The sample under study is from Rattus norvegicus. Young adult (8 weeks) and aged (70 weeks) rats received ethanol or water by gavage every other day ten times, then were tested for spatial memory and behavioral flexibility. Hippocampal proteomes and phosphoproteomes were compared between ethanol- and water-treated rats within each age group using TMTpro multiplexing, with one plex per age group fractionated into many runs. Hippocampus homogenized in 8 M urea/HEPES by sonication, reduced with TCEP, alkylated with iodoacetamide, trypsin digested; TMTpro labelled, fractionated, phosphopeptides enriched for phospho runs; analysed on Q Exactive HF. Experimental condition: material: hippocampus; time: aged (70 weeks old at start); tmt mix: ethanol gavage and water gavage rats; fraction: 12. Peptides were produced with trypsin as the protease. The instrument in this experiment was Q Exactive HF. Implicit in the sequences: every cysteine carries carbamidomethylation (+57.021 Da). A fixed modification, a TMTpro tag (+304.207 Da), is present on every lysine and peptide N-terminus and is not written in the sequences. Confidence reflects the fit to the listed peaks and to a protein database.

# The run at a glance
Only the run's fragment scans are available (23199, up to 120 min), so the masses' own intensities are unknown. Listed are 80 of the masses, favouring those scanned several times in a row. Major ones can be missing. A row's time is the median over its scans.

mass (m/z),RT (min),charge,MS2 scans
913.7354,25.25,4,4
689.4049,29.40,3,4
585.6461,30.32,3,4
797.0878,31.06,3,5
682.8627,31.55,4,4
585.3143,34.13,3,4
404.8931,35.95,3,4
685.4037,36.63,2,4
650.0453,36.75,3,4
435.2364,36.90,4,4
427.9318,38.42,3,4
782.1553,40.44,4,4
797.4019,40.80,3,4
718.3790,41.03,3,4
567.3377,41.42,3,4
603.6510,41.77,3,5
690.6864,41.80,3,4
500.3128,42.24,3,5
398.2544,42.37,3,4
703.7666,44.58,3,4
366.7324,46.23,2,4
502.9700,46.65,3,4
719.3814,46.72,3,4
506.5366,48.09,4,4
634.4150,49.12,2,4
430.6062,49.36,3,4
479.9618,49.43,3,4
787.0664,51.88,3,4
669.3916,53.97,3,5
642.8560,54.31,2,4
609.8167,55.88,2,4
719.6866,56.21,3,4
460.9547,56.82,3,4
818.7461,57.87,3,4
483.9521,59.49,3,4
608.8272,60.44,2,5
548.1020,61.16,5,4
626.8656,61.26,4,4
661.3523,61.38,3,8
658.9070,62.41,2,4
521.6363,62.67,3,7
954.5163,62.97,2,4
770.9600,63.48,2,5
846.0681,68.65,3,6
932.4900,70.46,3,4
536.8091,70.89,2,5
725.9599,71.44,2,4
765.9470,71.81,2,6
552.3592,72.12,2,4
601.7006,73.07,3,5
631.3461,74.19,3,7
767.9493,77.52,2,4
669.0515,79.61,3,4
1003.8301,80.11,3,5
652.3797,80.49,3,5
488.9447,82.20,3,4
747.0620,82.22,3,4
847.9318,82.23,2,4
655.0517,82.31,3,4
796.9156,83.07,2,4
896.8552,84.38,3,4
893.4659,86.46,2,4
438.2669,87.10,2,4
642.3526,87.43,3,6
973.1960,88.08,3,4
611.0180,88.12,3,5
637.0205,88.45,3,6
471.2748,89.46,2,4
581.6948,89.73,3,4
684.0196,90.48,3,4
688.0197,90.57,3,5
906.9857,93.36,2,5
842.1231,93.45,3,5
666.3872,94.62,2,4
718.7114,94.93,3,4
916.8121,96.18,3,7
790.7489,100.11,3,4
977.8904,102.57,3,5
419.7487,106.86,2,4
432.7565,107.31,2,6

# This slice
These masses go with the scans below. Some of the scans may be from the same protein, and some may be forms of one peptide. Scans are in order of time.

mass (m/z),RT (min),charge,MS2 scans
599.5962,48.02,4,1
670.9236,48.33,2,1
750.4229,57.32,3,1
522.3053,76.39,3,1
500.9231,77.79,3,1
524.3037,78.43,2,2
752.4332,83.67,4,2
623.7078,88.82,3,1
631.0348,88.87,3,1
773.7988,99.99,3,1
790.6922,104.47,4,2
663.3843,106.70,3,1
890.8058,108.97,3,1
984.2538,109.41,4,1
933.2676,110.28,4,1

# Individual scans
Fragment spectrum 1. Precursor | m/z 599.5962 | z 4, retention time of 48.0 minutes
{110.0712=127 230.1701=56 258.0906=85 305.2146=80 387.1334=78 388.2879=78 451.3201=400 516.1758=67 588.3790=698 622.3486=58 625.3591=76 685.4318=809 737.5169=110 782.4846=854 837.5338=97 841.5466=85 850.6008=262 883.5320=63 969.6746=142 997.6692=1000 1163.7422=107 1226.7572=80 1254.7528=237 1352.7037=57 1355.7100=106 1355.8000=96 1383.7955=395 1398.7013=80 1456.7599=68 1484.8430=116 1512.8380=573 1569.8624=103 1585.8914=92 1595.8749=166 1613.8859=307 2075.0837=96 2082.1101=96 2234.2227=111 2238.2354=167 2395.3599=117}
Plausible peptides:
1. KLFPCEETPPHK	99%
Assignments: 451.3201 y1 +K, 588.3790 y2 +H, 685.4318 y3 +P, 782.4846 y4 +P, 883.5320 y5 +T, 1398.7013 y9, 737.5169 b1 +K, 850.6008 b2 +L, 997.6692 b3 +F, 1254.7528 b5 +PC, 1383.7955 b6 +E, 1512.8380 b7 +E, 1613.8859 b8 +T, 1595.8749 b8-H2O, 969.6746 a3, 1226.7572 a5, 1355.8000 a6, 1484.8430 a7, 1585.8914 a8, 2395.3599 precursor, 258.0906 int. PC, 387.1334 int. PCE, 516.1758 int. PCEE, 110.0712 immonium H, 305.2146 tag ion

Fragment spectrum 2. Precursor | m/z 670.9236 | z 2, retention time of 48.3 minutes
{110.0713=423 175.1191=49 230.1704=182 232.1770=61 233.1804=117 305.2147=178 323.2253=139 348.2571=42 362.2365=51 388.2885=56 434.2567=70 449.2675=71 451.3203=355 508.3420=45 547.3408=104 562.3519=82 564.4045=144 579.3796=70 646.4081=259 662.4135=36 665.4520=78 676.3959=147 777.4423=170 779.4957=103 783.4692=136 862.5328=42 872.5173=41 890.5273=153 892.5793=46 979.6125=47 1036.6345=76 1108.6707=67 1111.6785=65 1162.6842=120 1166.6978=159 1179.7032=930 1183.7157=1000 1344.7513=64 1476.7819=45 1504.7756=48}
Plausible peptides:
1. GSLNTLK	99%
Assignments: 451.3203 y1 +K, 564.4045 y2 +L, 665.4520 y3 +T, 779.4957 y4 +N, 892.5793 y5 +L, 979.6125 y6 +S, 362.2365 b1 +G, 449.2675 b2 +S, 562.3519 b3 +L, 676.3959 b4 +N, 777.4423 b5 +T, 890.5273 b6 +L, 872.5173 b6-H2O, 862.5328 a6, 662.4135 precursor-NH3++, 305.2147 tag ion

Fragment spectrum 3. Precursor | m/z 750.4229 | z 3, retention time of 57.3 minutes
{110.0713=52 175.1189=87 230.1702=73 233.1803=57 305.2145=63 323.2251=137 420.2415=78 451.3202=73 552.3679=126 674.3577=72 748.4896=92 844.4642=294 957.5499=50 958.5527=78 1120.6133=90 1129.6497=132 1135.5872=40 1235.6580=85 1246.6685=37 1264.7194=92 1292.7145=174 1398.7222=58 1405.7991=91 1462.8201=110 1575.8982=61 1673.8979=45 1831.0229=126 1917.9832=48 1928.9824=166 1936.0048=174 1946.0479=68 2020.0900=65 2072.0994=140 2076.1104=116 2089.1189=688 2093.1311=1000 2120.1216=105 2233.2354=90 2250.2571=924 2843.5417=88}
Plausible peptides:
1. DKYNYIGLSQGNLR	99%
Assignments: 175.1189 y1 +R, 674.3577 y6, 844.4642 y8 +GL, 957.5499 y9 +I, 1120.6133 y10 +Y, 420.2415 b1 +D, 1129.6497 b4 +KYN, 1292.7145 b5 +Y, 1405.7991 b6 +I, 1462.8201 b7 +G, 1575.8982 b8 +L, 1264.7194 a5, 305.2145 tag ion

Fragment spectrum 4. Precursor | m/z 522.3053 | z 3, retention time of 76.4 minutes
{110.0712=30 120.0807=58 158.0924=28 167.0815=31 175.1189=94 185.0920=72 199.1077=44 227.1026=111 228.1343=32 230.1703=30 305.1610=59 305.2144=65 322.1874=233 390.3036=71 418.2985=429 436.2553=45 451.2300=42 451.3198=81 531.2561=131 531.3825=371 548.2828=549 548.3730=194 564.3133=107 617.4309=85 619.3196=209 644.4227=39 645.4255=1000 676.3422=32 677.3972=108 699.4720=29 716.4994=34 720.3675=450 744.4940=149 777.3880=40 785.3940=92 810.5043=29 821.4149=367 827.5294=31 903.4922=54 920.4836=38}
Plausible peptides:
1. LLNVTTAPEFR	99%
Assignments: 175.1189 y1 +R, 322.1874 y2 +F, 451.2300 y3 +E, 548.2828 y4 +P, 619.3196 y5 +A, 720.3675 y6 +T, 821.4149 y7 +T, 920.4836 y8 +V, 418.2985 b1 +L, 531.3825 b2 +L, 645.4255 b3 +N, 744.4940 b4 +V, 158.0924 y1-NH3, 305.1610 y2-NH3, 531.2561 y4-NH3, 827.5294 b5-H2O, 390.3036 a1, 617.4309 a3, 716.4994 a4, 199.1077 int. PE-CO, 227.1026 int. PE, 228.1343 int. LN, 120.0807 immonium F, 305.2144 tag ion

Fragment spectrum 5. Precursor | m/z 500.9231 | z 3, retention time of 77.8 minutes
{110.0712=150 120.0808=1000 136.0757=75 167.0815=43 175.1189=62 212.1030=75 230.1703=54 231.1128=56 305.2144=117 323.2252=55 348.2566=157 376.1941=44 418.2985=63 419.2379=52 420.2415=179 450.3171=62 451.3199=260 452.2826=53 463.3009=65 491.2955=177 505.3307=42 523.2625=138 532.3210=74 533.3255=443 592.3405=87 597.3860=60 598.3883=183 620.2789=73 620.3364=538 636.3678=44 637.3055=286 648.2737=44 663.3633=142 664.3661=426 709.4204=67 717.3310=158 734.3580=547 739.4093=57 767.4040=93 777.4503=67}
Plausible peptides:
1. WEFPNFNSR	99%
Assignments: 175.1189 y1 +R, 376.1941 y3 +NS, 523.2625 y4 +F, 637.3055 y5 +N, 734.3580 y6 +P, 491.2955 b1 +W, 620.3364 b2 +E, 767.4040 b3 +F, 620.2789 y5-NH3, 717.3310 y6-NH3, 463.3009 a1, 592.3405 a2, 739.4093 a3, 212.1030 int. PN, 120.0808 immonium F, 305.2144 tag ion

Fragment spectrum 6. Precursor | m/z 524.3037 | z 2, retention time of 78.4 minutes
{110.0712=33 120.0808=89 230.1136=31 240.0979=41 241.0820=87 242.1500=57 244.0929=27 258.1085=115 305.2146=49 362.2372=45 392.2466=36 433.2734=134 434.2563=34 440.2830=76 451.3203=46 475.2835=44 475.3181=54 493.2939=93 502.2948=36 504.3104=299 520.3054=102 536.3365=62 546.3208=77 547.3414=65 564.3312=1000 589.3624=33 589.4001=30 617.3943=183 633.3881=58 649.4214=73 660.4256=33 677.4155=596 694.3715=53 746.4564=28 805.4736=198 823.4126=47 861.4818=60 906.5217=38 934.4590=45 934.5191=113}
Plausible peptides: not identified

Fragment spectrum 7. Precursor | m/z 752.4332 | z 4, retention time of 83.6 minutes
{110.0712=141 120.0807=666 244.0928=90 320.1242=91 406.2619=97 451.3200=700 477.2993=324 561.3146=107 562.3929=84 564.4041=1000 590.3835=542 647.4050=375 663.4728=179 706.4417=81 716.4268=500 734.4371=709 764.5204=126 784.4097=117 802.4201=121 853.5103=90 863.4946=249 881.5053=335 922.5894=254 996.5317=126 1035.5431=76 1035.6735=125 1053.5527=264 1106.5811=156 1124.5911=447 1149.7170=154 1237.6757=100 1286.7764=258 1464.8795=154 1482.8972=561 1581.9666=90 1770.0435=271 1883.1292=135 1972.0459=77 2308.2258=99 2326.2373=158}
Plausible peptides:
1. TAIGSFN[+0.9840]GALSTVPVHNLGTTVIK	99%
Assignments: 451.3200 y1 +K, 564.4041 y2 +I, 663.4728 y3 +V, 764.5204 y4 +T, 922.5894 y6 +GT, 1035.6735 y7 +L, 1149.7170 y8 +N, 1286.7764 y9 +H, 1482.8972 y11 +PV, 1581.9666 y12 +V, 1770.0435 y14 +ST, 1883.1292 y15 +L, 406.2619 b1 +T, 477.2993 b2 +A, 590.3835 b3 +I, 647.4050 b4 +G, 734.4371 b5 +S, 881.5053 b6 +F, 996.5317 b7 +N[+0.9840], 1053.5527 b8 +G, 1124.5911 b9 +A, 1237.6757 b10 +L, 1972.0459 b17, 1464.8795 y11-H2O, 716.4268 b5-H2O, 863.4946 b6-H2O, 1035.5431 b8-H2O, 1106.5811 b9-H2O, 2326.2373 b21-H2O, 562.3929 a3, 706.4417 a5, 853.5103 a6, 244.0928 int. N[+0.9840]GA, 320.1242 int. FN[+0.9840]G, 561.3146 int. PVHNL, 110.0712 immonium H, 120.0807 immonium F

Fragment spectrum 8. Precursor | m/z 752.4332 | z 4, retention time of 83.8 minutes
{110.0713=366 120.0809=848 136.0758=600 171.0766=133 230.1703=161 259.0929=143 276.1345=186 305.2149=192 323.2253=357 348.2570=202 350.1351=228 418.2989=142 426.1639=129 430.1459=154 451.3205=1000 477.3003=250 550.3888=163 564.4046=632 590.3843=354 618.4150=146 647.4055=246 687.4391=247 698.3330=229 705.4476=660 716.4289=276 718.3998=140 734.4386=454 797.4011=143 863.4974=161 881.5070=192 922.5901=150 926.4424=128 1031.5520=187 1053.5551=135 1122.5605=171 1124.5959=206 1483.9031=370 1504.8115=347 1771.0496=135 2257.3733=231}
Same precursor as scan 7 and at about the same time. Recurring here: that scan's b4, b5, b6, b8, b9, y1, y2 and y6.
Plausible peptides:
1. TAIGSFN[+0.9840]GALSTVPVHNLGTTVIK	90%
Assignments: 451.3205 y1 +K, 564.4046 y2 +I, 922.5901 y6, 477.3003 b2 +TA, 590.3843 b3 +I, 647.4055 b4 +G, 734.4386 b5 +S, 881.5070 b6 +F, 1053.5551 b8 +N[+0.9840]G, 1124.5959 b9 +A, 716.4289 b5-H2O, 863.4974 b6-H2O, 350.1351 int. SFN[+0.9840], 110.0713 immonium H, 120.0809 immonium F, 305.2149 tag ion

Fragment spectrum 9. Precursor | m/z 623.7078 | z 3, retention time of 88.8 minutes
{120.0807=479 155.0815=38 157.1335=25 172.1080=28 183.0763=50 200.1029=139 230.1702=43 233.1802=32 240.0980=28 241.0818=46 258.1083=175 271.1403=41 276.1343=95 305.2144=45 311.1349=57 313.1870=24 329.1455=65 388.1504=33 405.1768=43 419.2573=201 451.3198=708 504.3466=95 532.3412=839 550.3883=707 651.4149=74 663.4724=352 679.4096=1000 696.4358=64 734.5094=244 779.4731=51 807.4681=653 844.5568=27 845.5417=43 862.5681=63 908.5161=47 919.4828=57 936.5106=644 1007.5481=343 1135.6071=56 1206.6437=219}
Plausible peptides:
1. NIFQEAQALVK	99%
Assignments: 451.3198 y1 +K, 550.3883 y2 +V, 663.4724 y3 +L, 734.5094 y4 +A, 862.5681 y5 +Q, 419.2573 b1 +N, 532.3412 b2 +I, 679.4096 b3 +F, 807.4681 b4 +Q, 936.5106 b5 +E, 1007.5481 b6 +A, 1135.6071 b7 +Q, 1206.6437 b8 +A, 845.5417 y5-NH3, 919.4828 b5-NH3, 504.3466 a2, 651.4149 a3, 779.4731 a4, 908.5161 a5, 172.1080 int. AQ-CO, 200.1029 int. AQ, 240.0980 int. QE-H2O, 258.1083 int. QE, 271.1403 int. AQA, 276.1343 int. FQ, 311.1349 int. QEA-H2O, 313.1870 int. QAL, 329.1455 int. QEA, 405.1768 int. FQE, 120.0807 immonium F, 305.2144 tag ion

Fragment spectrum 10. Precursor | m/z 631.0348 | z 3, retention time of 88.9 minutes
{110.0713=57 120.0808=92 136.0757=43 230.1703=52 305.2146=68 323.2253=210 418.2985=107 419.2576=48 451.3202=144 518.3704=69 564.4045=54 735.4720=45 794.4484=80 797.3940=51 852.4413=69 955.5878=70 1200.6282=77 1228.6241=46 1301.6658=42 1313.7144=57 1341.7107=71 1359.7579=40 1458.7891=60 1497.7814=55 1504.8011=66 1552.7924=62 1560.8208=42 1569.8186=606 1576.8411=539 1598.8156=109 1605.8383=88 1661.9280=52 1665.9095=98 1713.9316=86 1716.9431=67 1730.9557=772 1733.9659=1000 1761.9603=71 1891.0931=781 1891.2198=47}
Plausible peptides:
1. NIFQEAQALVK with a sodium ion in place of a proton (+21.982 Da); the site is not settled	40%
2. NIHQSVSEQIK	15%
Assignments for the leading candidate: 451.3202 y1 +K, 1359.7579 y9, 419.2576 b1 +N, 1228.6241 b8, 1341.7107 b9 +L, 1200.6282 a8, 1313.7144 a9, 1891.0931 precursor, 120.0808 immonium F, 305.2146 tag ion

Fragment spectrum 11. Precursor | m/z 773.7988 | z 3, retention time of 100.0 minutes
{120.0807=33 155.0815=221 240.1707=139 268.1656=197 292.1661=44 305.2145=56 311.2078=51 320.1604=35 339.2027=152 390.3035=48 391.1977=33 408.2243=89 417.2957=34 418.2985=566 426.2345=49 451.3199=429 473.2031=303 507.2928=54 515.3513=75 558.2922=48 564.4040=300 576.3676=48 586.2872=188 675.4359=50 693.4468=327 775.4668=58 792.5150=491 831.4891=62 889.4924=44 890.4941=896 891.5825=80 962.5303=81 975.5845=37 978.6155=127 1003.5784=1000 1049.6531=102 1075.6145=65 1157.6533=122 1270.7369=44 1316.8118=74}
Plausible peptides:
1. LPPYDIPGIASVVELK	99%
Assignments: 451.3199 y1 +K, 564.4040 y2 +L, 693.4468 y3 +E, 792.5150 y4 +V, 891.5825 y5 +V, 978.6155 y6 +S, 1049.6531 y7 +A, 1316.8118 y10 +PGI, 418.2985 b1 +L, 515.3513 b2 +P, 775.4668 b4 +PY, 890.4941 b5 +D, 1003.5784 b6 +I, 1157.6533 b8 +PG, 1270.7369 b9 +I, 675.4359 y3-H2O, 390.3035 a1, 975.5845 a6, 155.0815 int. PG, 268.1656 int. IPG, 339.2027 int. PGIA, 426.2345 int. PGIAS, 473.2031 int. PPYD, 586.2872 int. PPYDI, 305.2145 tag ion

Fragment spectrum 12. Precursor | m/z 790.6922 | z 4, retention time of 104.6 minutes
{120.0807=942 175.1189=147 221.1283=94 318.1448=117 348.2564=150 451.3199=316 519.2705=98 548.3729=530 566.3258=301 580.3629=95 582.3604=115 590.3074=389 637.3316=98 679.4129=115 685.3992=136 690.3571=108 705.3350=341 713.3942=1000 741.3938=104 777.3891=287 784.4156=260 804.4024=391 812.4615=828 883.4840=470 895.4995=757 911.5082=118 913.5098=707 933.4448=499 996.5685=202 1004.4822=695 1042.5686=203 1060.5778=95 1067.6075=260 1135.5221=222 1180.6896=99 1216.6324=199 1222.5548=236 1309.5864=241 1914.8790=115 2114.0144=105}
Plausible peptides:
1. TYSQVIALIQNSDTTLELSVMPK	90%
Assignments: 451.3199 y1 +K, 548.3729 y2 +P, 679.4129 y3 +M, 784.4156 b4, 883.4840 b5 +V, 996.5685 b6 +I, 1067.6075 b7 +A, 1180.6896 b8 +L

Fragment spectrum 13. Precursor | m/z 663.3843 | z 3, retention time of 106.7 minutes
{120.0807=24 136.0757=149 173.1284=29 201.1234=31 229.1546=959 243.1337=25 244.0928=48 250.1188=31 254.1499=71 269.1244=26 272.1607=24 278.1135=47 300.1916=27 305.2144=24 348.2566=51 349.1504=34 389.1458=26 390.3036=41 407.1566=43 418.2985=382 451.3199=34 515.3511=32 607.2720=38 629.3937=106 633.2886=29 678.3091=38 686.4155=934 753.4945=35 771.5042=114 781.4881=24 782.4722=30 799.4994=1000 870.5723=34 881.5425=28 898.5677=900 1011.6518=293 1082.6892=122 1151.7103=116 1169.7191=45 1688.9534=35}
Plausible peptides:
1. LPNGLVIASLENYAPL	99%
Assignments: 229.1546 y2 +PL, 300.1916 y3 +A, 418.2985 b1 +L, 515.3511 b2 +P, 629.3937 b3 +N, 686.4155 b4 +G, 799.4994 b5 +L, 898.5677 b6 +V, 1011.6518 b7 +I, 1082.6892 b8 +A, 1169.7191 b9 +S, 1688.9534 b13, 781.4881 b5-H2O, 782.4722 b5-NH3, 881.5425 b6-NH3, 1151.7103 b9-H2O, 390.3036 a1, 771.5042 a5, 870.5723 a6, 173.1284 int. SL-CO, 201.1234 int. SL, 243.1337 int. LE, 244.0928 int. EN, 250.1188 int. NY-CO, 254.1499 int. IAS-H2O, 269.1244 int. PNG, 272.1607 int. IAS, 278.1135 int. NY, 349.1504 int. NYA, 389.1458 int. ENY-H2O, 407.1566 int. ENY, 136.0757 immonium Y, 305.2144 tag ion

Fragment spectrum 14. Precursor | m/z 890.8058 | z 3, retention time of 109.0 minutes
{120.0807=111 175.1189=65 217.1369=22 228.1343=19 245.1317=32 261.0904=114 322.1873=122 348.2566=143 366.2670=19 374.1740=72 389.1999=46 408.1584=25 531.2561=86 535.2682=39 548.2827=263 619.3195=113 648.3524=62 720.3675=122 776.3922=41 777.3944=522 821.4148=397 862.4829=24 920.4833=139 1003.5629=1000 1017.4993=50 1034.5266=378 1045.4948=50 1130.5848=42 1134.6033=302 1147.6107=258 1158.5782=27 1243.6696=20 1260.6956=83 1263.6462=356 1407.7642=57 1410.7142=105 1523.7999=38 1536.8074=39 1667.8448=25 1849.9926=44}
Compared with scan 4, this peptide measures about 1105.50 Da heavier. Recurring here: scan 4's y1, y2, y4, y5, y6, y7 and y8. Shifted by that mass: that scan's b1 to 1523.7999 (b10 here), b4 to 1849.9926 (b13 here).
Plausible peptides:
1. DDIEILMEFLLNVTTAPEFR	99%
Assignments: 175.1189 y1 +R, 322.1873 y2 +F, 548.2827 y4 +PE, 619.3195 y5 +A, 720.3675 y6 +T, 821.4148 y7 +T, 920.4833 y8 +V, 1034.5266 y9 +N, 1147.6107 y10 +L, 1260.6956 y11 +L, 1407.7642 y12 +F, 1536.8074 y13 +E, 1667.8448 y14 +M, 535.2682 b2 +DD, 648.3524 b3 +I, 777.3944 b4 +E, 1003.5629 b6 +IL, 1134.6033 b7 +M, 1263.6462 b8 +E, 1410.7142 b9 +F, 1523.7999 b10 +L, 1849.9926 b13 +LNV, 531.2561 y4-NH3, 1017.4993 y9-NH3, 1130.5848 y10-NH3, 1243.6696 y11-NH3, 217.1369 int. LM-CO, 228.1343 int. LN, 245.1317 int. LM, 261.0904 int. ME, 374.1740 int. LME, 408.1584 int. MEF, 120.0807 immonium F

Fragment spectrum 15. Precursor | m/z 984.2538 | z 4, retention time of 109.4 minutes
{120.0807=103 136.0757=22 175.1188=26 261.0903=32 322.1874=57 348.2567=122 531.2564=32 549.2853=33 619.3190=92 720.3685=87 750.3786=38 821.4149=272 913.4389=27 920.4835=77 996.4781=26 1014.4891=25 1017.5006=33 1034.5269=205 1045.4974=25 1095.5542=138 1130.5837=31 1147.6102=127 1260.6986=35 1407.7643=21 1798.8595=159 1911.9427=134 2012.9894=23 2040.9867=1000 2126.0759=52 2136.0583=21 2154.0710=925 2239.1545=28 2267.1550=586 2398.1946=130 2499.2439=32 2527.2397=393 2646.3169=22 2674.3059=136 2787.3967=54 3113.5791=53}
Relative to scan 14, this peptide measures about 1263.59 Da heavier. The peaks in common include scan 14's y5, y6, y7, y8, y9, y10, y11 and y12. Shifted by that mass: that scan's b2 to 1798.8595 (b13 here), b3 to 1911.9427 (b14 here), b4 to 2040.9867 (b15 here), b6 to 2267.1550 (b17 here), b7 to 2398.1946 (b18 here).
Plausible peptides:
1. ENMAYTVEGIRDDIEILMEFLLNVTTAPEFR	99%
Assignments: 175.1188 y1 +R, 322.1874 y2 +F, 619.3190 y5 +APE, 720.3685 y6 +T, 821.4149 y7 +T, 920.4835 y8 +V, 1034.5269 y9 +N, 1147.6102 y10 +L, 1260.6986 y11 +L, 1407.7643 y12 +F, 750.3786 b4, 913.4389 b5 +Y, 1014.4891 b6 +T, 1798.8595 b13, 1911.9427 b14 +I, 2040.9867 b15 +E, 2154.0710 b16 +I, 2267.1550 b17 +L, 2398.1946 b18 +M, 2527.2397 b19 +E, 2674.3059 b20 +F, 2787.3967 b21 +L, 3113.5791 b24 +LNV, 531.2564 y4-NH3, 1017.5006 y9-NH3, 1130.5837 y10-NH3, 996.4781 b6-H2O, 1095.5542 b7-H2O, 2136.0583 b16-H2O, 2012.9894 a15, 2126.0759 a16, 2239.1545 a17, 2499.2439 a19, 2646.3169 a20, 261.0903 int. ME, 120.0807 immonium F, 136.0757 immonium Y

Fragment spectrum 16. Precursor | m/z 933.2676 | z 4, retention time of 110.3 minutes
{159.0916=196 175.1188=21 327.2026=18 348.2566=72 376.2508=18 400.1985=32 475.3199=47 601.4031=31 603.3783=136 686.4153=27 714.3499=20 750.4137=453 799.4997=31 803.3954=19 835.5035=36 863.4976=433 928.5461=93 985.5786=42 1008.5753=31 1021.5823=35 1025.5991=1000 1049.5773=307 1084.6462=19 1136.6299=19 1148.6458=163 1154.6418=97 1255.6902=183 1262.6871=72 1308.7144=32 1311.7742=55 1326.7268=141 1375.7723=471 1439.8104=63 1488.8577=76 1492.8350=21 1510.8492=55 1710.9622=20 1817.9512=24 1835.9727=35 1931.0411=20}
Plausible peptides:
1. AVQM[+15.9949]LWVNLIMDTLASLALATEPPTESLLLR	99%
Assignments: 175.1188 y1 +R, 601.4031 y5, 928.5461 y8 +PTE, 1025.5991 y9 +P, 1154.6418 y10 +E, 1255.6902 y11 +T, 1326.7268 y12 +A, 1439.8104 y13 +L, 1510.8492 y14 +A, 1710.9622 y16 +SL, 376.2508 b1 +A, 475.3199 b2 +V, 603.3783 b3 +Q, 750.4137 b4 +M[+15.9949], 863.4976 b5 +L, 1049.5773 b6 +W, 1148.6458 b7 +V, 1262.6871 b8 +N, 1375.7723 b9 +L, 1488.8577 b10 +I, 1835.9727 b13 +MDT, 1008.5753 y9-NH3, 1136.6299 y10-H2O, 1308.7144 y12-H2O, 1492.8350 y14-H2O, 686.4153 b4-CH4SO, 799.4997 b5-CH4SO, 985.5786 b6-CH4SO, 1084.6462 b7-CH4SO, 1311.7742 b9-CH4SO, 1817.9512 b13-H2O, 1931.0411 b14-H2O, 348.2566 a1, 835.5035 a5, 1021.5823 a6, 327.2026 int. VNL, 400.1985 int. WVN, 159.0916 immonium W

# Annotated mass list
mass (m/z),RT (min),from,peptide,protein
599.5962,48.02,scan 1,KLFPCEETPPHK,Bag5
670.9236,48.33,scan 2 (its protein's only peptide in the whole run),GSLNTLK,Msto1 (rests on one peptide)
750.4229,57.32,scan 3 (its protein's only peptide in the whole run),DKYNYIGLSQGNLR,Ranbp10 (rests on one peptide)
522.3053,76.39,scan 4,LLNVTTAPEFR,Uqcrc2
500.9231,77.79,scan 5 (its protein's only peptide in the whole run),WEFPNFNSR,Tbrg4 (rests on one peptide)
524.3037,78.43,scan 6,unknown,-
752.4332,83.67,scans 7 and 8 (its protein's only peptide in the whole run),TAIGSFN[+0.9840]GALSTVPVHNLGTTVIK,Acat2 (rests on one peptide)
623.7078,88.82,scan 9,NIFQEAQALVK,Bag5
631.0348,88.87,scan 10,NIFQEAQALVK with a sodium ion in place of a proton (+21.982 Da) (unlocalised) (only a guess),"Bag5, if the peptide is right"
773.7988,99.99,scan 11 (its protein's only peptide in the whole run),LPPYDIPGIASVVELK,Nup160 (rests on one peptide)
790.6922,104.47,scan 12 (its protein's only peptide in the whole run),TYSQVIALIQNSDTTLELSVMPK,Arhgap21 (rests on one peptide)
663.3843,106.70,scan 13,LPNGLVIASLENYAPL,Uqcrc2
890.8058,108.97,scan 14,DDIEILMEFLLNVTTAPEFR,Uqcrc2
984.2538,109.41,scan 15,ENMAYTVEGIRDDIEILMEFLLNVTTAPEFR,Uqcrc2
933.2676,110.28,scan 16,AVQM[+15.9949]LWVNLIMDTLASLALATEPPTESLLLR,Atp2b1

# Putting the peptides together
- Scans 1 and 9: 2 peptides of BAG family molecular chaperone regulator 5 (Bag5, Q5QJC9). These scans cover residues 96-106 and 356-367 of its 447 residues. Scan 10 may belong here too.
- Scans 4, 13, 14 and 15: 4 peptides of Cytochrome b-c1 complex subunit 2, mitochondrial (Uqcrc2, P32551). These scans cover residues 42-57 and 116-146 of its 452 residues.